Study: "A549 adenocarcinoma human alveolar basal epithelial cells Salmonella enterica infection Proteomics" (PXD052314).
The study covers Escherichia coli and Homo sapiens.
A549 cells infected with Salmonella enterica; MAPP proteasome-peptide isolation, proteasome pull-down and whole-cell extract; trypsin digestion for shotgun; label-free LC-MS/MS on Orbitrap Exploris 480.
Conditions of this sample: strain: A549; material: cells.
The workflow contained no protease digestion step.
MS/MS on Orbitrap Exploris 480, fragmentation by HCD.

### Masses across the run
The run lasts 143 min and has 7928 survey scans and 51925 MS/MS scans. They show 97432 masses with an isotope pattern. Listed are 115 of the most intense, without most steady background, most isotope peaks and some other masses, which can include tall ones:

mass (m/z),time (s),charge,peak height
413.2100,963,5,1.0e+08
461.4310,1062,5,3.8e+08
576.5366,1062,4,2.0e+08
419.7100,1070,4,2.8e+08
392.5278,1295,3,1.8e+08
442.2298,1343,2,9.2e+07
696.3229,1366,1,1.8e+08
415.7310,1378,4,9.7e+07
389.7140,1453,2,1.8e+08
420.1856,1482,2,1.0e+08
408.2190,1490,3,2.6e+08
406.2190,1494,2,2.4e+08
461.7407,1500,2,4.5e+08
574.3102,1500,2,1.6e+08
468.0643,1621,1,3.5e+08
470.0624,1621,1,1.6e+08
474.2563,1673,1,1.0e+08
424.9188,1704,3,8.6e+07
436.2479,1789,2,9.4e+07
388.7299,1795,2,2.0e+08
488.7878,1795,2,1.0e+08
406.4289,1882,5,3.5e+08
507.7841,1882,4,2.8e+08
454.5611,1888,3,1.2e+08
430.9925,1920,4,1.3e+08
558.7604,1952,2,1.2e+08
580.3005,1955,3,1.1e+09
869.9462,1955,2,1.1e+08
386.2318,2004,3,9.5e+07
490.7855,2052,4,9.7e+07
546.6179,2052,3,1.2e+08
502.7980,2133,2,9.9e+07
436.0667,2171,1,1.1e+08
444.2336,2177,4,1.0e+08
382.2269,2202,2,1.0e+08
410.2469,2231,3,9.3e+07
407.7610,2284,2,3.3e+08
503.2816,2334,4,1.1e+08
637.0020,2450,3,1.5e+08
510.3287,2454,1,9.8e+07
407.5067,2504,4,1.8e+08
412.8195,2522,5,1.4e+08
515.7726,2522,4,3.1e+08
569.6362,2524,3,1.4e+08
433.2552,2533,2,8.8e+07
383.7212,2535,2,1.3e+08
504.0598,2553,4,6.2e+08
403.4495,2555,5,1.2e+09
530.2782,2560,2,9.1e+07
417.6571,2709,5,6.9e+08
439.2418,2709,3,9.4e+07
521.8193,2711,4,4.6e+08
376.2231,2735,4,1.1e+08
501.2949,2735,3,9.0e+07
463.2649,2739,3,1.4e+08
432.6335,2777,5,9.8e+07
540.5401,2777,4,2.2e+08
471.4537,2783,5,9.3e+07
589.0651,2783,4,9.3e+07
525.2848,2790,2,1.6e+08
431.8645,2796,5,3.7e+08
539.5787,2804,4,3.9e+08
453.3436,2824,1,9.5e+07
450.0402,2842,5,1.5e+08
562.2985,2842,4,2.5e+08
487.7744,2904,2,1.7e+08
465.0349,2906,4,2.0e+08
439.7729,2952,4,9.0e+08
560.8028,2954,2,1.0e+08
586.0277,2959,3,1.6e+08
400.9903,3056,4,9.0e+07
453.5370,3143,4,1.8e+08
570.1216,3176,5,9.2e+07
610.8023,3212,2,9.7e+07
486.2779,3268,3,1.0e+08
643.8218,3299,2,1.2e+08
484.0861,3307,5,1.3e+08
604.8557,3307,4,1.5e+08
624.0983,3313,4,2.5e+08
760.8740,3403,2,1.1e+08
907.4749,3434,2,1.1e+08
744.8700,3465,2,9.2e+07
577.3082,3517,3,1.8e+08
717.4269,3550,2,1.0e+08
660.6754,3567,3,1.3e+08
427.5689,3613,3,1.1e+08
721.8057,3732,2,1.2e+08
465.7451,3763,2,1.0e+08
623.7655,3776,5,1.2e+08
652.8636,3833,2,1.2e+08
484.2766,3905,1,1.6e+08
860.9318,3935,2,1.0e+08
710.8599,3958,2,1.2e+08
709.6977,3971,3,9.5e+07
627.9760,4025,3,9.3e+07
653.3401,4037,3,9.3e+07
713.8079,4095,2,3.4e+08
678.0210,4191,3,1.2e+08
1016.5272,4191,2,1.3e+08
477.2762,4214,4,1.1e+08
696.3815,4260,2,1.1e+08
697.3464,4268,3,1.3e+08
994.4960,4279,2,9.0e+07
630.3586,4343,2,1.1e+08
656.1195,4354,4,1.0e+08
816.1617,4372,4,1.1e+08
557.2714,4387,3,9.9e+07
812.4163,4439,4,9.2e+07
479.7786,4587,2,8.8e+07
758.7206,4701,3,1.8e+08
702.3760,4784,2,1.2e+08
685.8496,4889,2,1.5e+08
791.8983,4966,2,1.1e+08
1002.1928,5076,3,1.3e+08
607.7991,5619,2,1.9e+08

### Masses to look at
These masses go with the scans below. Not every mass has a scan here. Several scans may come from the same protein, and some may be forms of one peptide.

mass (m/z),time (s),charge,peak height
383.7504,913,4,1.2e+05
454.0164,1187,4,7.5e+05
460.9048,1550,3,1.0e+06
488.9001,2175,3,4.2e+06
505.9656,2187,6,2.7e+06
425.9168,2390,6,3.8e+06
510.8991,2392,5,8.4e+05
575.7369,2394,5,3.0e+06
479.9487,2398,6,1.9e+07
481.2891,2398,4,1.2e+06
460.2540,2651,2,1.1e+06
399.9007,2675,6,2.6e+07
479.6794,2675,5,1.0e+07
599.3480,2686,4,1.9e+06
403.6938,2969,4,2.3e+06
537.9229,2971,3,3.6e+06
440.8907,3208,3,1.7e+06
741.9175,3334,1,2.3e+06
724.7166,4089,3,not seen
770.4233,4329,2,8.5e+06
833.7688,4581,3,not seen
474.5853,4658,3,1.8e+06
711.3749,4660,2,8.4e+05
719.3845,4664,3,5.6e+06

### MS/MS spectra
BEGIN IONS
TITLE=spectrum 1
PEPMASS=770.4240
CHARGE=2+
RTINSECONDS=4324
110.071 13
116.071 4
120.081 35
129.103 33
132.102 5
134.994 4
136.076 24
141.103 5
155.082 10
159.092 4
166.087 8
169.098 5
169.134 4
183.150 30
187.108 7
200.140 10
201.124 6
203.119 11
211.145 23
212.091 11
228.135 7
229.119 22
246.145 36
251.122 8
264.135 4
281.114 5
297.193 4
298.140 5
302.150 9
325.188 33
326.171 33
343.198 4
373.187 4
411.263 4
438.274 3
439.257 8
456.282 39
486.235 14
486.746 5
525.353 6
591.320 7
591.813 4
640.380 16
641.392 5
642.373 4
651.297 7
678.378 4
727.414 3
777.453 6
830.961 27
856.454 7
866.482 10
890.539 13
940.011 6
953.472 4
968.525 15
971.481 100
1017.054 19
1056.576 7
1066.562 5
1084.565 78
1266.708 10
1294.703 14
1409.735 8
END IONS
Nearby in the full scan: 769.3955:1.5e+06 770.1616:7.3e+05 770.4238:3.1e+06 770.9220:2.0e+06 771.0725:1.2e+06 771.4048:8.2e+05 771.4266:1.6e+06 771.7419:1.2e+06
Likeliest peptide: IRGVVDSEDLPLNI
Assignment confidence: 85%
Close rivals: IRGVVDSEDIPLNL, 15%
Labelled peaks, assuming the first: 132.10 y1+, 183.15 int(LP-CO), 211.15 int(LP), 228.14 y2-H2O+, 229.12 y2-NH3+, 246.15 y2+, 325.19 int(PLN), 326.17 int(DLP), 438.27 y4-H2O+, 439.26 y4-NH3+, 456.28 y4+, 525.35 b5+, 640.38 b6+, 727.41 b7+, 856.45 b8+, 953.47 b9-H2O+, 971.48 b9+, 1056.58 a10+, 1066.56 b10-H2O+, 1084.57 b10+, 1266.71 a12+, 1294.70 b12+, 1409.74 y13-NH3+

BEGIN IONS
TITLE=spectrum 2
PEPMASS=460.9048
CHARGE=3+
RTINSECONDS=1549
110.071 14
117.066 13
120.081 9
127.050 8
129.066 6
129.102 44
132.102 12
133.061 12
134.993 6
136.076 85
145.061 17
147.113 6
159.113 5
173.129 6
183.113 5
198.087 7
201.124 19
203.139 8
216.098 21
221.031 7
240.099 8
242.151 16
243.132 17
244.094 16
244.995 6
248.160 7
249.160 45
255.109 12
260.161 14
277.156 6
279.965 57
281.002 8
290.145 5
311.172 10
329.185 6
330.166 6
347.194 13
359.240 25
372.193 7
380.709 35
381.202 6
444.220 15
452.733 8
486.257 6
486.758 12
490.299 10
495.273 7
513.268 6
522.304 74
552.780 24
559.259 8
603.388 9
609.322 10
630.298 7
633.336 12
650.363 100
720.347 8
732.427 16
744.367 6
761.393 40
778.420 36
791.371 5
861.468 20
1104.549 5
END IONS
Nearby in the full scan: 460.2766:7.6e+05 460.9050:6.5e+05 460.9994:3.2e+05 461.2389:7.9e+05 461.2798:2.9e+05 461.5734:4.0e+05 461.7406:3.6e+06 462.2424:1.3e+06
Likeliest peptide: YIDQEELNKTK
Assignment confidence: 99%
Labelled peaks: 129.10 y1-H2O+, 136.08 imm. Y, 147.11 y1+, 248.16 y2+, 249.16 a2+, 277.16 b2+, 486.26 y8-H2O++, 486.76 y8-NH3++, 490.30 y4+, 552.78 y9++, 603.39 y5+, 609.32 y10++, 732.43 y6+, 861.47 y7+, 1104.55 y9+
Likely interfering peptide: GSQQYRAL (2+), giving 132.10 y1+, 145.06 b2+, 203.14 y2+, 359.24 y3+, 522.30 y4+, 650.36 y5+, 720.35 b6+, 778.42 y6+

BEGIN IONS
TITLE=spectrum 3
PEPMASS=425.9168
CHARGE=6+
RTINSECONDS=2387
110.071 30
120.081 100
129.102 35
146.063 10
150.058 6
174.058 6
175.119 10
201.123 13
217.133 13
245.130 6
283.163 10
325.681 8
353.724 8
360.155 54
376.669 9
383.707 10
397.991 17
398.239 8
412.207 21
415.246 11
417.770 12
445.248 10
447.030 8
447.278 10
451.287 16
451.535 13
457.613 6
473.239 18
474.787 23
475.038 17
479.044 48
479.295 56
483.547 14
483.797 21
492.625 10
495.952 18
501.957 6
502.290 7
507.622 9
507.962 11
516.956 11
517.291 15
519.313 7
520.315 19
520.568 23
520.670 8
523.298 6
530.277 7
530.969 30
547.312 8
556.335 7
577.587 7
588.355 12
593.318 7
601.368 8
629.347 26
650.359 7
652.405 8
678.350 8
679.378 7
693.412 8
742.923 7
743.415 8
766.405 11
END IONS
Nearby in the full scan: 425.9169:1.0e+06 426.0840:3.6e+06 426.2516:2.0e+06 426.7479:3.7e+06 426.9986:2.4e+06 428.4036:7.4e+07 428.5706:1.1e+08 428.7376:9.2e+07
Likeliest peptide: PFDLFENKKKKNNIKLYVRR
Assignment confidence: 99%
Labelled peaks: 120.08 imm. F, 175.12 y1+, 217.13 a2+, 245.13 b2+, 353.72 y5++, 360.16 b3+, 417.77 y6++, 445.25 a4+, 473.24 b4+, 520.67 y12+++, 588.36 y9++, 601.37 y14+++, 652.41 y10++, 679.38 b11-H2O++, 693.41 y16+++

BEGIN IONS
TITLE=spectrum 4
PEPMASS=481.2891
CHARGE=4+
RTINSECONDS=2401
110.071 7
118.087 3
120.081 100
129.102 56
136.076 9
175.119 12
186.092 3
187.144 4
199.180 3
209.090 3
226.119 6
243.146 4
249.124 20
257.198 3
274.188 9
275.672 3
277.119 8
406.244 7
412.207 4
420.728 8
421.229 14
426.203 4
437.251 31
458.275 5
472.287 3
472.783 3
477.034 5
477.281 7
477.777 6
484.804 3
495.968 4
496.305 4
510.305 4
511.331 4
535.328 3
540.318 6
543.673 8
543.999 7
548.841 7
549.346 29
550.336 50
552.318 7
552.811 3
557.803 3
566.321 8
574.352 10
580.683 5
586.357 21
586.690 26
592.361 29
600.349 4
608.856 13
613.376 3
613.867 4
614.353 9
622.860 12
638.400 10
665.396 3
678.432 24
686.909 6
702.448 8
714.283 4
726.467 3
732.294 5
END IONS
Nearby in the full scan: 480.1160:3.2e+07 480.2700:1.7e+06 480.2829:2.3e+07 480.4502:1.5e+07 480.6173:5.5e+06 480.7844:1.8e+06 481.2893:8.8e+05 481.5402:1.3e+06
Likeliest peptide: FENKKKKNNIKLYVR
Assignment confidence: 99%
Labelled peaks: 120.08 imm. F, 136.08 imm. Y, 175.12 y1+, 243.15 int(NK), 249.12 a2+, 257.20 int(KK), 274.19 y2+, 275.67 y4++, 277.12 b2+, 437.25 y3+, 458.28 b11+++, 477.03 precursor-NH3++++, 477.28 precursor-NH3++++ 13C, 495.97 b12+++, 496.31 b12+++ 13C, 510.31 y8++, 511.33 y12+++, 549.35 y13+++, 550.34 y4+, 557.80 b9-NH3++, 566.32 b9++, 574.35 y9++, 592.36 y14+++, 614.35 b10-NH3++, 622.86 b10++, 638.40 y10++, 678.43 y5+, 686.91 b11++, 702.45 y11++

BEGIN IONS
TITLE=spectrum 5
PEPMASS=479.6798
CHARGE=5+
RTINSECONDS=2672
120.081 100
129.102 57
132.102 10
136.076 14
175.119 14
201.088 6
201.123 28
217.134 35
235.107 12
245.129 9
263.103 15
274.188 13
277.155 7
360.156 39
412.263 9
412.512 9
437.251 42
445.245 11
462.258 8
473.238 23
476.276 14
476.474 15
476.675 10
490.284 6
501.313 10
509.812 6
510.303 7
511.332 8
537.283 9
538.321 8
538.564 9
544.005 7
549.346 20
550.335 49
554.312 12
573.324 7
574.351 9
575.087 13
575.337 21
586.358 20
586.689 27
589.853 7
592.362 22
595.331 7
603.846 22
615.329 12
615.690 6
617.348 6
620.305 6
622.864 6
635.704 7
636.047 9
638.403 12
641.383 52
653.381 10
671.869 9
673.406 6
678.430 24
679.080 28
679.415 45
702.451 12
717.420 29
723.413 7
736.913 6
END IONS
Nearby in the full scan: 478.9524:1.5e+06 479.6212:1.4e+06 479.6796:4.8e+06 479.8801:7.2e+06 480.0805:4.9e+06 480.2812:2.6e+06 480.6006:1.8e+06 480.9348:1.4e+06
Relative to scan 3, this peptide measures about 156.09 Da lighter. Recurring here: scan 3's b2+, b3+, b4+ and y1+. Shifted by that mass, divided by the ion's charge: that scan's y9++ to 510.30 (y8++ here), y10++ to 574.35 (y9++ here), y14+++ to 549.35 (y13+++ here), y16+++ to 641.38 (y15+++ here).
Likeliest peptide: PFDLFENKKKKNNIKLYVR
Assignment confidence: 99%
Labelled peaks: 120.08 imm. F, 136.08 imm. Y, 175.12 y1+, 217.13 a2+, 235.11 int(FD-CO), 245.13 b2+, 263.10 int(FD), 274.19 y2+, 277.16 int(LY), 360.16 b3+, 437.25 y3+, 445.25 a4+, 473.24 b4+, 476.28 precursor-NH3^5, 476.47 precursor-NH3^5 13C, 476.68 precursor-NH3^5 13C2, 510.30 y8++, 511.33 y12+++, 549.35 y13+++, 550.34 y4+, 574.35 y9++, 592.36 y14+++, 615.69 b15+++, 620.31 b5+, 638.40 y10++, 641.38 y15+++, 653.38 b16+++, 678.43 y5+, 679.08 y16+++, 679.42 y16+++ 13C, 702.45 y11++, 717.42 y17+++

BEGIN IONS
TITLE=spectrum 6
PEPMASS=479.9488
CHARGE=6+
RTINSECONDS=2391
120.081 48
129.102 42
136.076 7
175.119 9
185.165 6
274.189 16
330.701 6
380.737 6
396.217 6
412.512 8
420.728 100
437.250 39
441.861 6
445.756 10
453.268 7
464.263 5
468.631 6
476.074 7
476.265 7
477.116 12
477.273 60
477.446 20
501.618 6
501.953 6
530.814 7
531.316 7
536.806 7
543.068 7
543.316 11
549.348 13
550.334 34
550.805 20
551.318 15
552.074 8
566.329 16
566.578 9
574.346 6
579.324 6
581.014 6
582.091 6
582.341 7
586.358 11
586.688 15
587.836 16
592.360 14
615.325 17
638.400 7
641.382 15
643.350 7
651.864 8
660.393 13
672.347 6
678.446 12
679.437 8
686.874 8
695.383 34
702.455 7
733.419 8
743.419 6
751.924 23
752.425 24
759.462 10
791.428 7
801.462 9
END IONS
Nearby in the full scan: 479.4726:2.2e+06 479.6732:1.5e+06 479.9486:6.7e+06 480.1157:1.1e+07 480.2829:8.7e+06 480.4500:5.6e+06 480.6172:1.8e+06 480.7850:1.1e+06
Compared with scan 5, the neutral mass is about 480.29 Da heavier. Recurring here: scan 5's y3+, y4+, y9++, y10++, y11++, y13+++, y14+++ and y15+++.
Likeliest peptide: PRRAPFDLFENKKKKNNIKLYVR
Assignment confidence: 99%
Labelled peaks: 120.08 imm. F, 136.08 imm. Y, 175.12 y1+, 274.19 y2+, 420.73 b7++, 437.25 y3+, 468.63 y11+++, 477.12 precursor-NH3^6, 477.27 b8++, 549.35 y13+++, 550.33 y4+, 550.81 b9++, 574.35 y9++, 592.36 y14+++, 615.33 b10++, 638.40 y10++, 641.38 y15+++, 672.35 b11++, 695.38 b17+++, 702.46 y11++, 791.43 b13-H2O++

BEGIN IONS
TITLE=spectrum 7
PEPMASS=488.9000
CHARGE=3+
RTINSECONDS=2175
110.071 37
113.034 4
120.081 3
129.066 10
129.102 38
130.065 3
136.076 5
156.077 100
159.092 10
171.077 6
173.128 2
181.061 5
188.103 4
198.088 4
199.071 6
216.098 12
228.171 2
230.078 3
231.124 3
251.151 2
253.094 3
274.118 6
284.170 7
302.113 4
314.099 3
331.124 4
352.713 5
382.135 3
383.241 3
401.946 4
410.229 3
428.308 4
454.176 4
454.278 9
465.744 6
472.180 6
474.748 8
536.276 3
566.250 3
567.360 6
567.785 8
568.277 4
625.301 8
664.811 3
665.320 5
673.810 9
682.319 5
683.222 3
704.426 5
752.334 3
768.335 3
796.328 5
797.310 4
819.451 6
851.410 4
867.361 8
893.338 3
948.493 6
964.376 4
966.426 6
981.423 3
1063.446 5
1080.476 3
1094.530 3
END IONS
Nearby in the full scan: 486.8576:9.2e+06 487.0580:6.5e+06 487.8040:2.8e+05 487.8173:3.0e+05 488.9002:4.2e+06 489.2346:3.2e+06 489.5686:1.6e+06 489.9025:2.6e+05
Likeliest peptide: TNDWEDHLAVKH
Assignment confidence: 99%
Labelled peaks: 110.07 imm. H, 156.08 y1+, 159.09 imm. W, 188.10 a2+, 198.09 b2-H2O+, 199.07 b2-NH3+, 216.10 b2+, 228.17 int(VK), 230.08 int(ND), 251.15 int(HL), 253.09 int(DH), 274.12 int(DW-CO), 284.17 y2+, 302.11 int(DW), 314.10 b3-NH3+, 331.12 b3+, 352.71 y6++, 382.14 int(EDH), 383.24 y3+, 410.23 y7++, 454.28 y4+, 465.74 y8-H2O++, 474.75 y8++, 567.36 y5+, 567.79 y9++, 625.30 y10++, 673.81 y11-NH3++, 682.32 y11++, 704.43 y6+, 819.45 y7+, 948.49 y8+

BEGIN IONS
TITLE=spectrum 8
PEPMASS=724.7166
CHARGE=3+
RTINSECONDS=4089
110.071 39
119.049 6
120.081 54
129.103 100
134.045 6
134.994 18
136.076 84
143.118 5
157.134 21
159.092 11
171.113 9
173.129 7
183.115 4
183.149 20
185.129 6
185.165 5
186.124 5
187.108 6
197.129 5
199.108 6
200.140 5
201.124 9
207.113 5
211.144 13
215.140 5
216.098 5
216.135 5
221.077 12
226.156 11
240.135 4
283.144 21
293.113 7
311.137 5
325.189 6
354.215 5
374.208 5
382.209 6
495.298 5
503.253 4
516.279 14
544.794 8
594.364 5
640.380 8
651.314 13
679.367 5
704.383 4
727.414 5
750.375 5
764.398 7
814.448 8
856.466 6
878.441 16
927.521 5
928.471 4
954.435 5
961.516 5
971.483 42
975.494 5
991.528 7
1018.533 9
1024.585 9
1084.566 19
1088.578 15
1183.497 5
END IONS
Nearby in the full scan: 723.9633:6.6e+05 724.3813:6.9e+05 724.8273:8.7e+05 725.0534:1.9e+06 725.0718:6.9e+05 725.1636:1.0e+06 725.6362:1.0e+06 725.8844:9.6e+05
Relative to scan 1, this peptide measures about 632.29 Da heavier. Recurring here: that scan's b6+, b7+, b9+ and b10+. Moved by the same mass: scan 1's y1+ to 764.40 (y6+ here), y2+ to 878.44 (y7+ here), y4+ to 1088.58 (y9+ here).
Likeliest peptide: IRGVVDSEDLPLNISREM(ox)L
Assignment confidence: 99%
Labelled peaks: 215.14 y2-CH4SO+, 544.79 y9++, 640.38 b6+, 651.31 y5+, 727.41 b7+, 764.40 y6+, 814.45 y7-CH4SO+, 878.44 y7+, 971.48 b9+, 991.53 y8+, 1024.59 y9-CH4SO+, 1084.57 b10+, 1088.58 y9+

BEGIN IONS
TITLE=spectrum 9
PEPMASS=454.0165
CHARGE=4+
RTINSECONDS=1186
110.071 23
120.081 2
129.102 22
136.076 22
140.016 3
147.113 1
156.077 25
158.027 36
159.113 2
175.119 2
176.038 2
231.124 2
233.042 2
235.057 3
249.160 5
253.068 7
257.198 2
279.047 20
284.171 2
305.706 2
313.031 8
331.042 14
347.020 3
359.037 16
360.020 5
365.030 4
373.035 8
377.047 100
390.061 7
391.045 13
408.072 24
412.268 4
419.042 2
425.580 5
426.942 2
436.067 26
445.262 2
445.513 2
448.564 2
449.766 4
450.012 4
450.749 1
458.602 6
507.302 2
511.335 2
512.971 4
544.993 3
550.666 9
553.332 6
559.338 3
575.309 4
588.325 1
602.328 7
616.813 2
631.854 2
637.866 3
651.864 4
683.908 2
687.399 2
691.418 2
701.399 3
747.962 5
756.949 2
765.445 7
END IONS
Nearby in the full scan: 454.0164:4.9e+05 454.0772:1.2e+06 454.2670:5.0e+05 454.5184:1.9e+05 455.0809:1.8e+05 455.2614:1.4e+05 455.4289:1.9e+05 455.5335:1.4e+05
Likeliest peptide: YLEERRVKEVVKKH
Assignment confidence: 99%
Labelled peaks: 110.07 imm. H, 136.08 imm. Y, 156.08 y1+, 249.16 a2+, 284.17 y2+, 305.71 y5++, 412.27 y3+, 426.94 y10+++, 511.34 y4+, 512.97 y12+++, 550.67 y13+++, 553.33 b13+++, 602.33 b9++, 651.86 b10++, 701.40 b11++, 765.45 b12++

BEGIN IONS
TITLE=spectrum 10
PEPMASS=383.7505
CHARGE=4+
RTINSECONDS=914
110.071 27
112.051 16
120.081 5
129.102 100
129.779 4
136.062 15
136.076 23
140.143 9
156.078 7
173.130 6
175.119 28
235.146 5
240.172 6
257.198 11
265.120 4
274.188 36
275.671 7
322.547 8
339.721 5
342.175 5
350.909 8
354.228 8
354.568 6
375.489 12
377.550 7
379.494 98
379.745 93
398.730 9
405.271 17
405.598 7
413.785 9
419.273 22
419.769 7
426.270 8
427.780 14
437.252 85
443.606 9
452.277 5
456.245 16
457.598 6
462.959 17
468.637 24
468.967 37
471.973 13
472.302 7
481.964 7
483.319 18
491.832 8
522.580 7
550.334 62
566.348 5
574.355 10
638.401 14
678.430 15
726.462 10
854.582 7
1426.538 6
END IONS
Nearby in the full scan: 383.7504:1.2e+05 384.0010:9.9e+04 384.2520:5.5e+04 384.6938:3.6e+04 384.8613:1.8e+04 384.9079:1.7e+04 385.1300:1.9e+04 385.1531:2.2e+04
Relative to scan 4, the neutral mass is about 390.15 Da lighter. Shared peaks include scan 4's y1+, y2+, y3+, y4+, y4++, y5+, y9++ and y10++. Moved by the same mass, divided by the ion's charge: scan 4's b10++ to 427.78 (b7++ here), b11++ to 491.83 (b8++ here).
Likeliest peptide: KKKKNNIKLYVR
Assignment confidence: 99%
Labelled peaks: 129.10 b2++, 136.08 imm. Y, 175.12 y1+, 240.17 b2-NH3+, 257.20 b2+, 274.19 y2+, 275.67 y4++, 339.72 y5++, 379.49 precursor-NH3++++, 379.75 precursor-NH3++++ 13C, 419.27 b7-NH3++, 427.78 b7++, 437.25 y3+, 468.64 y11+++, 468.97 y11+++ 13C, 483.32 b8-NH3++, 491.83 b8++, 550.33 y4+, 574.36 y9++, 638.40 y10++, 678.43 y5+

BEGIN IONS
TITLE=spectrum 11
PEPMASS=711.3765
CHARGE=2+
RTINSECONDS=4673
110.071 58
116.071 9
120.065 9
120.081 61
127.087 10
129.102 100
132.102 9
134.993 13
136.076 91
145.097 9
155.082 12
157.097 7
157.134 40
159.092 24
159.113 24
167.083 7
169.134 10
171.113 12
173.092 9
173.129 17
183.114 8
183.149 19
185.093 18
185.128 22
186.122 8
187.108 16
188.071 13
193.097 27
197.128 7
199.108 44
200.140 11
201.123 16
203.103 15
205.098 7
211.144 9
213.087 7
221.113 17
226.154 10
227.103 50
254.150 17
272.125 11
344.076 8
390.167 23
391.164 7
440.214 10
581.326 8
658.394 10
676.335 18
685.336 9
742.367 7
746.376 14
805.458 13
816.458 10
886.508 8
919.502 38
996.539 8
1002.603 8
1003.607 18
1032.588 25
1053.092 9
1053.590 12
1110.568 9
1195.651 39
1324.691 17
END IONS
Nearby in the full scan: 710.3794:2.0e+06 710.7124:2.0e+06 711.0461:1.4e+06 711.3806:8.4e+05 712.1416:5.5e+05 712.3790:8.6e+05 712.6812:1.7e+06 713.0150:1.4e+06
Likeliest peptide: PEYLNFIRGVVD
Assignment confidence: 99%
Labelled peaks: 120.08 imm. F, 136.08 imm. Y, 199.11 a2+, 227.10 b2+, 390.17 b3+, 658.39 y6+, 805.46 y7+, 919.50 y8+, 1032.59 y9+, 1195.65 y10+, 1324.69 y11+

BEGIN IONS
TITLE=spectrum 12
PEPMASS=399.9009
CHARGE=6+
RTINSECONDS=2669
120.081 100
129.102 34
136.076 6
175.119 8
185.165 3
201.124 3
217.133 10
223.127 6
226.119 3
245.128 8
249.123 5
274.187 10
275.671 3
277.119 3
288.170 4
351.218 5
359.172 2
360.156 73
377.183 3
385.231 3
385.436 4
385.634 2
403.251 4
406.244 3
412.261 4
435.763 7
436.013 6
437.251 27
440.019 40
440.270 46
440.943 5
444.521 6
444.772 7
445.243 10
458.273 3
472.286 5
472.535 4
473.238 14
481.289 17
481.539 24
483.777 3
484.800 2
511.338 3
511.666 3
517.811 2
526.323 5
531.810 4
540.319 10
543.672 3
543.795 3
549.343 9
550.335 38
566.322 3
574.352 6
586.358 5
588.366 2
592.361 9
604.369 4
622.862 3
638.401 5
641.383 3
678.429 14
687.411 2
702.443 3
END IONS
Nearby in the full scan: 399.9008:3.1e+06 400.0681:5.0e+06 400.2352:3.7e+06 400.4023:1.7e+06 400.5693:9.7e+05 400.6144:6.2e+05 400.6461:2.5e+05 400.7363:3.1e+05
The same neutral mass as scan 5, in a different charge state and at about the same time. Recurring here: that scan's y4+, y5+, y9++, y10++, y11++, y13+++, y14+++ and y15+++.
Likeliest peptide: PFDLFENKKKKNNIKLYVR
Assignment confidence: 99%
Labelled peaks: 120.08 imm. F, 136.08 imm. Y, 175.12 y1+, 217.13 a2+, 245.13 b2+, 249.12 int(FE-CO), 274.19 y2+, 275.67 y4++, 277.12 int(FE), 360.16 b3+, 437.25 y3+, 444.77 y7-NH3++, 445.24 a4+, 473.24 b4+, 549.34 y13+++, 550.34 y4+, 574.35 y9++, 592.36 y14+++, 638.40 y10++, 641.38 y15+++, 678.43 y5+, 702.44 y11++

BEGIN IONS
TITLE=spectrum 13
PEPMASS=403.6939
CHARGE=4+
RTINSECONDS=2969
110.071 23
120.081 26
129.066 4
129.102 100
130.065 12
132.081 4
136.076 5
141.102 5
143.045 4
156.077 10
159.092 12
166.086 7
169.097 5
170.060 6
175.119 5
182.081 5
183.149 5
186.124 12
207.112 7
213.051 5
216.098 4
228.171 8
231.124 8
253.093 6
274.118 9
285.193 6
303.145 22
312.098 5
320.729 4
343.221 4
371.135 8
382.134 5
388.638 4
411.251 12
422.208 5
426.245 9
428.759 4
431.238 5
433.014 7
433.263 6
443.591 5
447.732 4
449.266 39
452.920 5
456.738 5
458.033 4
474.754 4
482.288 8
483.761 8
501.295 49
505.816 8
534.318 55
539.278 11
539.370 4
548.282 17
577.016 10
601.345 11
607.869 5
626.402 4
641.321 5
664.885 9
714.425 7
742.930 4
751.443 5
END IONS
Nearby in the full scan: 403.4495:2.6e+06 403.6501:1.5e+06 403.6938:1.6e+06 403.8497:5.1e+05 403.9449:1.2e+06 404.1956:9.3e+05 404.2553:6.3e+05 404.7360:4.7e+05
Against scan 7, this peptide measures about 147.07 Da heavier. Recurring here: that scan's b2+. Moved by the same mass, divided by the ion's charge: that scan's y1+ to 303.15 (y2+ here), y2+ to 431.24 (y3+ here), y4+ to 601.35 (y5+ here), y5+ to 714.43 (y6+ here), y6++ to 426.25 (y7++ here).
Likeliest peptide: TNDWEDHLAVKHF
Assignment confidence: 99%
Labelled peaks: 110.07 imm. H, 120.08 imm. F, 159.09 imm. W, 166.09 y1+, 216.10 b2+, 303.15 y2+, 382.13 int(EDH), 426.25 y7++, 431.24 y3+, 474.75 y8-H2O++, 483.76 y8++, 539.28 y9-H2O++, 548.28 y9++, 601.35 y5+, 641.32 y10++, 714.43 y6+

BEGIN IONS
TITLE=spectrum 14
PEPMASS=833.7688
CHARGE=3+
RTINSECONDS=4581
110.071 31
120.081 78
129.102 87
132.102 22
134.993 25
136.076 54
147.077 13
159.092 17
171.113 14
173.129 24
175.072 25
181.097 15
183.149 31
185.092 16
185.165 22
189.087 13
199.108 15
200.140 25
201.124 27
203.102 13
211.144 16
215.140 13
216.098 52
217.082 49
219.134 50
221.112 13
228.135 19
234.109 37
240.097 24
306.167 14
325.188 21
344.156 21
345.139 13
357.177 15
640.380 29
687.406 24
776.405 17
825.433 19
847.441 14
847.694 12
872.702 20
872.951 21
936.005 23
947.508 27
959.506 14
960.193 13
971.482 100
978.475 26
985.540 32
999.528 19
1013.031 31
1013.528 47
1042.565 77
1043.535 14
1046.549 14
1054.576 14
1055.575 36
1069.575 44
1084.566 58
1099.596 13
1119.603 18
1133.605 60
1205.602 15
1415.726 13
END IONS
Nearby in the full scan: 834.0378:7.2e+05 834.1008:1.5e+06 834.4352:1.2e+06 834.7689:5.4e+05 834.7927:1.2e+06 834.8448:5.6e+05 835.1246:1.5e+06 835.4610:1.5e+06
Against scan 1, the neutral mass is about 959.45 Da heavier. Shared peaks include scan 1's b6+, b9+ and b10+. Shifted by that mass: scan 1's y2+ to 1205.60 (y10+ here), y4+ to 1415.73 (y12+ here).
Likeliest peptide: IRGVVDSEDLPLNISREMLQQS
Assignment confidence: 90%
Labelled peaks: 216.10 y2-H2O+, 217.08 y2-NH3+, 234.11 y2+, 325.19 int(PLN), 344.16 y3-H2O+, 345.14 y3-NH3+, 640.38 b6+, 947.51 b17++, 971.48 b9+, 978.48 y8+, 1013.03 b18++, 1013.53 b18++ 13C, 1069.58 b19++, 1084.57 b10+, 1133.61 b20++, 1205.60 y10+, 1415.73 y12+

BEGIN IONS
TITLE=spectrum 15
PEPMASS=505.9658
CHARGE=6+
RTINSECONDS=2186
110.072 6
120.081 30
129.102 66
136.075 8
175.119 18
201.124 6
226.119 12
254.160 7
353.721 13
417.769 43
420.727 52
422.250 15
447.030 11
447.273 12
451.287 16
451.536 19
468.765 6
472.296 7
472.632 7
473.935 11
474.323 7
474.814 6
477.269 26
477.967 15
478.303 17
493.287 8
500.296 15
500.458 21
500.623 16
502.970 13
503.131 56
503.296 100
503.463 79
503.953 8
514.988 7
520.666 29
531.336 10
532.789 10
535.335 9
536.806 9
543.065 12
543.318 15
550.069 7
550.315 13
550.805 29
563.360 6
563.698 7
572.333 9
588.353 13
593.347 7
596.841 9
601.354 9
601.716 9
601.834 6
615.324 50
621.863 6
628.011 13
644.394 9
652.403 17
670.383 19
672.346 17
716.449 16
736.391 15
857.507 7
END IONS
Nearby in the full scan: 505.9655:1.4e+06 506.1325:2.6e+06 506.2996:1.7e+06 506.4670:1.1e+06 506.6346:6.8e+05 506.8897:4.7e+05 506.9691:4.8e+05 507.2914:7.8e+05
Against scan 6, the neutral mass is about 156.10 Da heavier. Shared peaks include that scan's b7++, b8++, b9++, b10++, b11++ and y1+. Shifted by that mass, divided by the ion's charge: that scan's y3+ to 593.35 (y4+ here), y9++ to 652.40 (y10++ here), y10++ to 716.45 (y11++ here), y11+++ to 520.67 (y12+++ here), y14+++ to 644.39 (y15+++ here).
Likeliest peptide: PRRAPFDLFENKKKKNNIKLYVRR
Assignment confidence: 99%
Labelled peaks: 120.08 imm. F, 136.08 imm. Y, 175.12 y1+, 254.16 b2+, 353.72 y5++, 417.77 y6++, 420.73 b7++, 477.27 b8++, 477.97 y11+++, 478.30 y11+++ 13C, 503.13 precursor-NH3^6, 503.30 precursor-NH3^6 13C, 503.46 precursor-NH3^6 13C2, 520.67 y12+++, 531.34 y8++, 550.81 b9++, 563.36 y13+++, 563.70 y13+++ 13C, 588.35 y9++, 593.35 y4+, 615.32 b10++, 644.39 y15+++, 652.40 y10++, 672.35 b11++, 716.45 y11++, 736.39 b12++

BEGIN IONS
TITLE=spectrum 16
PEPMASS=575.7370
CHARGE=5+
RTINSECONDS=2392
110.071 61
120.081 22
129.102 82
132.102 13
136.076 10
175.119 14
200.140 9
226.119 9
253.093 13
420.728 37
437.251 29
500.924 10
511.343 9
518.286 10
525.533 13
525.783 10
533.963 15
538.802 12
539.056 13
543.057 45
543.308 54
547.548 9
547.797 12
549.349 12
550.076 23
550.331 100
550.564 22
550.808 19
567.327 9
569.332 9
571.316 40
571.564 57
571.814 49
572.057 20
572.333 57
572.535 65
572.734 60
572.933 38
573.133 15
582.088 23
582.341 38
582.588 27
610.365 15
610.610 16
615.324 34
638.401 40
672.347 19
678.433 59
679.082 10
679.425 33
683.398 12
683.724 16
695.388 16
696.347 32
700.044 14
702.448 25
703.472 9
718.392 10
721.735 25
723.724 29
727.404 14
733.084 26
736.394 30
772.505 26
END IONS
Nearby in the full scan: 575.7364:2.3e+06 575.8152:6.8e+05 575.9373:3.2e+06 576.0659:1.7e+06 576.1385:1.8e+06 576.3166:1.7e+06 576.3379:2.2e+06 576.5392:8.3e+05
Same neutral mass as scan 6, in a different charge state and at about the same time. The peaks in common include scan 6's b11++, b17+++, y1+, y3+, y4+, y10++, y11++ and y13+++.
Likeliest peptide: PRRAPFDLFENKKKKNNIKLYVR
Assignment confidence: 99%
Labelled peaks: 120.08 imm. F, 136.08 imm. Y, 175.12 y1+, 420.73 b7++, 437.25 y3+, 533.96 b13+++, 549.35 y13+++, 550.33 y4+, 550.81 b9++, 572.33 precursor-NH3^5, 572.54 precursor-NH3^5 13C, 572.73 precursor-NH3^5 13C2, 572.93 precursor-NH3^5 13C3, 615.32 b10++, 638.40 y10++, 672.35 b11++, 678.43 y5+, 679.08 y16+++, 695.39 b17+++, 702.45 y11++, 733.08 b18+++, 736.39 b12++

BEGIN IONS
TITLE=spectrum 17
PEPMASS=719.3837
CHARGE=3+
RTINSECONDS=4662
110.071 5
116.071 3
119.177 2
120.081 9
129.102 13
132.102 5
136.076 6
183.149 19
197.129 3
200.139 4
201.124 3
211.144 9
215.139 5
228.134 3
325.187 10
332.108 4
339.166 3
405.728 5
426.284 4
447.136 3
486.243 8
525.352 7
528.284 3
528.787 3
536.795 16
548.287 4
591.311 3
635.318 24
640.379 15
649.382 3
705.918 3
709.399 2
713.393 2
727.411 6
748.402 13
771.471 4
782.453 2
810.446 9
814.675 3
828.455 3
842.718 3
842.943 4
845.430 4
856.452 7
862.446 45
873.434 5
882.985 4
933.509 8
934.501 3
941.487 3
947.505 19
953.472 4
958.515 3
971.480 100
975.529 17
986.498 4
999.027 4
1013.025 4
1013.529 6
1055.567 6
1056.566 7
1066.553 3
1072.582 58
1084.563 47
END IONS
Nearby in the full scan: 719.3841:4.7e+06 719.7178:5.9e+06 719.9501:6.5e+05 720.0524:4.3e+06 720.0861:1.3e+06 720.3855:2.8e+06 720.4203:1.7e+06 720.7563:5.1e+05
Compared with scan 8, this peptide measures about 16.00 Da lighter. Recurring here: scan 8's b6+, b7+, b9+ and b10+. Shifted by that mass: scan 8's y5+ to 635.32, y6+ to 748.40, y7+ to 862.45, y8+ to 975.53, y9+ to 1072.58.
Likeliest peptide: IRGVVDSEDLPLNISREML
Assignment confidence: 99%
Labelled peaks: 132.10 y1+, 183.15 int(LP-CO), 200.14 int(LN-CO), 201.12 int(IS), 211.14 int(LP), 228.13 int(LN), 325.19 int(PLN), 332.11 int(DSE), 426.28 b4+, 447.14 int(DSED), 486.24 b9++, 525.35 b5+, 528.28 y9-NH3++, 528.79 y9-NH3++ 13C, 536.80 y9++, 548.29 y4+, 591.31 b11++, 635.32 y5+, 640.38 b6+, 709.40 b7-H2O+, 727.41 b7+, 748.40 y6+, 828.46 a8+, 856.45 b8+, 862.45 y7+, 882.99 b16++, 947.51 b17++, 953.47 b9-H2O+, 971.48 b9+, 975.53 y8+, 1013.03 b18++, 1013.53 b18++ 13C, 1056.57 a10+, 1066.55 b10-H2O+, 1072.58 y9+, 1084.56 b10+

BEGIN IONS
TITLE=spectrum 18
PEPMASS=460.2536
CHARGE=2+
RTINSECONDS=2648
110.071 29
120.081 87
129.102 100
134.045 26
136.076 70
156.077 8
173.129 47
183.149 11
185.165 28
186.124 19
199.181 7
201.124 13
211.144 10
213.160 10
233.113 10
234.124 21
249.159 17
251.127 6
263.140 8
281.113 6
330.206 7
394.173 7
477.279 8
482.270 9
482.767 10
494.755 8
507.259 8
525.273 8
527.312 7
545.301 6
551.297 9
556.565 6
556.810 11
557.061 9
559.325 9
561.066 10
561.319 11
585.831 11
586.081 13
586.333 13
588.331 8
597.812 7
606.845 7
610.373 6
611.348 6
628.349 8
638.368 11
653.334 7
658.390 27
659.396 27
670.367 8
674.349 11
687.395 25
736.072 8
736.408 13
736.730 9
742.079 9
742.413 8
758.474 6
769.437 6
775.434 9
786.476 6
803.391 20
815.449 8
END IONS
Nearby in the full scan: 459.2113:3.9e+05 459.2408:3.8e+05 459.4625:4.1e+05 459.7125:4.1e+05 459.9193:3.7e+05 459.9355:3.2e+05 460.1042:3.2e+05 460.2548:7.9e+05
Likeliest peptide: NFIRGVVD
Assignment confidence: 99%
Labelled peaks: 120.08 imm. F, 134.05 y1+, 233.11 y2+, 234.12 a2+, 545.30 y5+, 588.33 b5+, 658.39 y6+, 659.40 a6+, 670.37 b6-NH3+, 687.40 b6+, 769.44 b7-NH3+

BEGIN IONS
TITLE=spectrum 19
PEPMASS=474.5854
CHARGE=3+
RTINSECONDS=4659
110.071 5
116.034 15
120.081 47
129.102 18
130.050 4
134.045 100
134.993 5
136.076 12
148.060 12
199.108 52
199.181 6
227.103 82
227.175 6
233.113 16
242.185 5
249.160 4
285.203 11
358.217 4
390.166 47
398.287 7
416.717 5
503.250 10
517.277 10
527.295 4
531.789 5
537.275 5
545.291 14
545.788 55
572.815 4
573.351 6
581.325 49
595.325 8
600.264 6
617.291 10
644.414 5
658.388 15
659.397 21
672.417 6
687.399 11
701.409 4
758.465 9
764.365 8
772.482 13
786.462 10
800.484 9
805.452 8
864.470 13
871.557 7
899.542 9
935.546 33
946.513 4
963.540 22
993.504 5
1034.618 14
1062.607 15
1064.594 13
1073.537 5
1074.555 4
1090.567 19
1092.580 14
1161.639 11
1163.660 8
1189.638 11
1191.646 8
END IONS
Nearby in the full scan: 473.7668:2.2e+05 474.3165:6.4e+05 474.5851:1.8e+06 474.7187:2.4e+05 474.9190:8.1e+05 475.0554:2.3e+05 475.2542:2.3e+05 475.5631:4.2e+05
The same neutral mass as scan 11, at another charge and at about the same time. The peaks in common include scan 11's b2+, b3+, y6+ and y7+.
Likeliest peptide: PEYLNFIRGVVD
Assignment confidence: 99%
Labelled peaks: 116.03 y1-H2O+, 120.08 imm. F, 134.05 y1+, 136.08 imm. Y, 199.11 a2+, 227.10 b2+, 233.11 y2+, 390.17 b3+, 503.25 b4+, 517.28 b8++, 527.30 y5-H2O+, 537.28 b9-NH3++, 545.79 b9++, 595.33 b10++, 600.26 b5-NH3+, 617.29 b5+, 658.39 y6+, 764.37 b6+, 805.45 y7+, 1073.54 b9-NH3+, 1090.57 b9+, 1161.64 a10+, 1189.64 b10+

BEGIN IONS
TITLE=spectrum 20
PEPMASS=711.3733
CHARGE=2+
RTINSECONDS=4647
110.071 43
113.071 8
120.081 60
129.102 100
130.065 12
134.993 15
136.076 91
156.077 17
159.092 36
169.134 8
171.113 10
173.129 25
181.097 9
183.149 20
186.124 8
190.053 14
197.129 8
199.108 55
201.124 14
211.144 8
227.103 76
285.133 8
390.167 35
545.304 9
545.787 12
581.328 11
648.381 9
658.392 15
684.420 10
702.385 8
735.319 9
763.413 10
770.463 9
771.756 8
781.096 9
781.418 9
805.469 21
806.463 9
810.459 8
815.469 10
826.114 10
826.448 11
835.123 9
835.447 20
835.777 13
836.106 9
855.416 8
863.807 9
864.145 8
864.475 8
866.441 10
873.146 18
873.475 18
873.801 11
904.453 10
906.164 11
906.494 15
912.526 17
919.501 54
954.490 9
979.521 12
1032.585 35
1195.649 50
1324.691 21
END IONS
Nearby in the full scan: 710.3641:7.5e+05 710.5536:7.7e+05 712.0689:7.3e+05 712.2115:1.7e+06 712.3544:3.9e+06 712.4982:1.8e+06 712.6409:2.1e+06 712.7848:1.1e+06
The same neutral mass as scan 19, at another charge and at about the same time. Recurring here: that scan's b2+, b3+, b9++ and y6+.
Likeliest peptide: PEYLNFIRGVVD
Assignment confidence: 99%
Labelled peaks: 120.08 imm. F, 136.08 imm. Y, 199.11 a2+, 227.10 b2+, 390.17 b3+, 545.30 y5+, 545.79 b9++, 658.39 y6+, 919.50 y8+, 1032.59 y9+, 1195.65 y10+, 1324.69 y11+

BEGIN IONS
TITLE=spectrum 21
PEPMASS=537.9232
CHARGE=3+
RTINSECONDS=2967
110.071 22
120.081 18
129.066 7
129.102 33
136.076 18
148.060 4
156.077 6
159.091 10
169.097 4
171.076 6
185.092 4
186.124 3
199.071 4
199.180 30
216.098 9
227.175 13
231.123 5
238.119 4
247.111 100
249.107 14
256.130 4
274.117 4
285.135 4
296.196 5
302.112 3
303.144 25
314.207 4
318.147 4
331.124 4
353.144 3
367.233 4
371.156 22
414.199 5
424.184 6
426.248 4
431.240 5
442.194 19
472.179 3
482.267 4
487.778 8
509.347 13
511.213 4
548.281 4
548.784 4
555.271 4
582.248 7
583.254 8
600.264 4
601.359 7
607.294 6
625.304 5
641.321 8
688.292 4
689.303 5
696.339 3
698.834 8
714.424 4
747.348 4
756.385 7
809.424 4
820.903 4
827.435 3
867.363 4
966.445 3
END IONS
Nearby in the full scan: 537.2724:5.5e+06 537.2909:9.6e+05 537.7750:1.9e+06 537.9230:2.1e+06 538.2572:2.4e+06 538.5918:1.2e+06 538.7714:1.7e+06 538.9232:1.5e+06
Same neutral mass as scan 13, at another charge and at about the same time. The peaks in common include scan 13's b2+, y2+, y3+, y6+, y7++, y9++ and y10++.
Likeliest peptide: TNDWEDHLAVKHF
Assignment confidence: 99%
Labelled peaks: 110.07 imm. H, 120.08 imm. F, 159.09 imm. W, 199.07 b2-NH3+, 216.10 b2+, 285.14 y2-H2O+, 303.14 y2+, 331.12 b3+, 426.25 y7++, 431.24 y3+, 548.28 y9++, 548.78 y9++ 13C, 641.32 y10++, 698.83 y11++, 714.42 y6+, 747.35 y12-NH3++

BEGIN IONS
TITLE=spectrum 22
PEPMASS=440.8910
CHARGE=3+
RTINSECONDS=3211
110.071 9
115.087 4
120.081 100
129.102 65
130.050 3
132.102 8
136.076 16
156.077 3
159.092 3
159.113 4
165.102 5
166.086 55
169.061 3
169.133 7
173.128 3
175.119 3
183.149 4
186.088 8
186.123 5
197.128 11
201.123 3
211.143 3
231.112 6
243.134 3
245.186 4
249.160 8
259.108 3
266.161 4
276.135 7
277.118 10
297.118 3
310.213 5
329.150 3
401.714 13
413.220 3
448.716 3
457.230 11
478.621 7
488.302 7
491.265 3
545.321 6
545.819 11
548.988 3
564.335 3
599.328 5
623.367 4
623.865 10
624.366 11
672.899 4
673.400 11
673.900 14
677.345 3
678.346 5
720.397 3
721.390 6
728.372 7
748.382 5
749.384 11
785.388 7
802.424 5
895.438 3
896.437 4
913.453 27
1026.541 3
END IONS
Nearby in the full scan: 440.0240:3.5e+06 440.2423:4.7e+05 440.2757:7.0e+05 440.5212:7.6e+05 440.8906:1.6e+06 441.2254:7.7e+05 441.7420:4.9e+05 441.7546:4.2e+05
Likeliest peptide: KHFSVEGQLEF
Assignment confidence: 99%
Labelled peaks: 110.07 imm. H, 120.08 imm. F, 166.09 y1+, 186.09 int(GQ), 243.13 int(LE), 266.16 b2+, 277.12 y2-H2O+, 448.72 b8-NH3++, 457.23 b8++, 599.33 b5+, 728.37 b6+, 785.39 b7+, 895.44 b8-H2O+, 896.44 b8-H2O+ 13C, 913.45 b8+, 1026.54 b9+

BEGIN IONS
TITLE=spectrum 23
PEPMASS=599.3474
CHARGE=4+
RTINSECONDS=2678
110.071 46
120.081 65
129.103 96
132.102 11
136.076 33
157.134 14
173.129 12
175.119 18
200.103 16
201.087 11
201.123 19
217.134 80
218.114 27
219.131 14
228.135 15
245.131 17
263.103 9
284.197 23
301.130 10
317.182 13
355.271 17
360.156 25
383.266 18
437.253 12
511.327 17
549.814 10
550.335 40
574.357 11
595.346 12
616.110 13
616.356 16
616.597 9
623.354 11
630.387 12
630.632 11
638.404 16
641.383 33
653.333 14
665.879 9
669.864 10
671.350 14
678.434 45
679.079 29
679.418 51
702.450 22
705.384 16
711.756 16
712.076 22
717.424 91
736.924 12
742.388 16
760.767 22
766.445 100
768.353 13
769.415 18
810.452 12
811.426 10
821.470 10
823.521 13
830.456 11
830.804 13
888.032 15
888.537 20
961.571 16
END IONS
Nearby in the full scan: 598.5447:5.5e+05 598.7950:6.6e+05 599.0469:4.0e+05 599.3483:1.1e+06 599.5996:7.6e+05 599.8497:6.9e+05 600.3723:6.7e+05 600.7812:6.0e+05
The same neutral mass as scan 12, at another charge and at about the same time. The peaks in common include that scan's y1+, y3+, y4+, y5+, y9++, y10++, y11++ and y15+++.
Likeliest peptide: PFDLFENKKKKNNIKLYVR
Assignment confidence: 99%
Labelled peaks: 120.08 imm. F, 136.08 imm. Y, 175.12 y1+, 217.13 a2+, 219.13 y3++, 228.14 int(NI), 245.13 b2+, 263.10 int(FD), 355.27 int(IKL), 360.16 b3+, 437.25 y3+, 511.33 y12+++, 550.34 y4+, 574.36 y9++, 638.40 y10++, 641.38 y15+++, 678.43 y5+, 679.08 y16+++, 679.42 y16+++ 13C, 702.45 y11++, 717.42 y17+++, 766.45 y18+++, 823.52 y13++, 888.03 y14++, 888.54 y7-NH3+, 961.57 y15++

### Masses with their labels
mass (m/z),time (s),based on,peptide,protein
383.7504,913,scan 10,KKKKNNIKLYVR,HSP90AB1 (or a close relative)
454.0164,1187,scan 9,YLEERRVKEVVKKH,HSP90AB1 (or a close relative)
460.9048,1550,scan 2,YIDQEELNKTK,HSP90AB1 (or a close relative)
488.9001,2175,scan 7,TNDWEDHLAVKH,HSP90AB1 (or a close relative)
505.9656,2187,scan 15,PRRAPFDLFENKKKKNNIKLYVRR,HSP90AB1 (or a close relative)
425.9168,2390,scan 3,PFDLFENKKKKNNIKLYVRR,HSP90AB1 (or a close relative)
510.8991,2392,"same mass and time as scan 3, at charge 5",PFDLFENKKKKNNIKLYVRR,HSP90AB1 (or a close relative)
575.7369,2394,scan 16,PRRAPFDLFENKKKKNNIKLYVR,HSP90AB1 (or a close relative)
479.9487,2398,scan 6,PRRAPFDLFENKKKKNNIKLYVR,HSP90AB1 (or a close relative)
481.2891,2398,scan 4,FENKKKKNNIKLYVR,HSP90AB1 (or a close relative)
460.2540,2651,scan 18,NFIRGVVD,HSP90AB1 (or a close relative)
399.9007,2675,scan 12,PFDLFENKKKKNNIKLYVR,HSP90AB1 (or a close relative)
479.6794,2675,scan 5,PFDLFENKKKKNNIKLYVR,HSP90AB1 (or a close relative)
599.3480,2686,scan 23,PFDLFENKKKKNNIKLYVR,HSP90AB1 (or a close relative)
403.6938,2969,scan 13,TNDWEDHLAVKHF,HSP90AB1 (or a close relative)
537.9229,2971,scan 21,TNDWEDHLAVKHF,HSP90AB1 (or a close relative)
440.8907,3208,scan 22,KHFSVEGQLEF,HSP90AB1 (or a close relative)
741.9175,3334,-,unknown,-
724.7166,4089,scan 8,IRGVVDSEDLPLNISREM(ox)L,HSP90AB1 (or a close relative)
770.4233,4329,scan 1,IRGVVDSEDLPLNI,HSP90AB1 (or a close relative)
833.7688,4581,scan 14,IRGVVDSEDLPLNISREMLQQS,HSP90AB1 (or a close relative)
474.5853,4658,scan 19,PEYLNFIRGVVD,HSP90AB1 (or a close relative)
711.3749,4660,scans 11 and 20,PEYLNFIRGVVD,HSP90AB1 (or a close relative)
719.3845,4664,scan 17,IRGVVDSEDLPLNISREML,HSP90AB1 (or a close relative)

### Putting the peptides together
- Scans 1, 2, 3, 4, 5, 6, 7, 8, 9, 10, 11, 12, 13, 14, 15, 16, 17, 18, 19, 20, 21, 22 and 23: 16 peptides of Heat shock protein HSP 90-beta (HSP90AB1, P08238). These scans cover residues 192-205, 276-286, 309-329, 336-359 and 371-398 of its 724 residues. Each could also come from a close relative.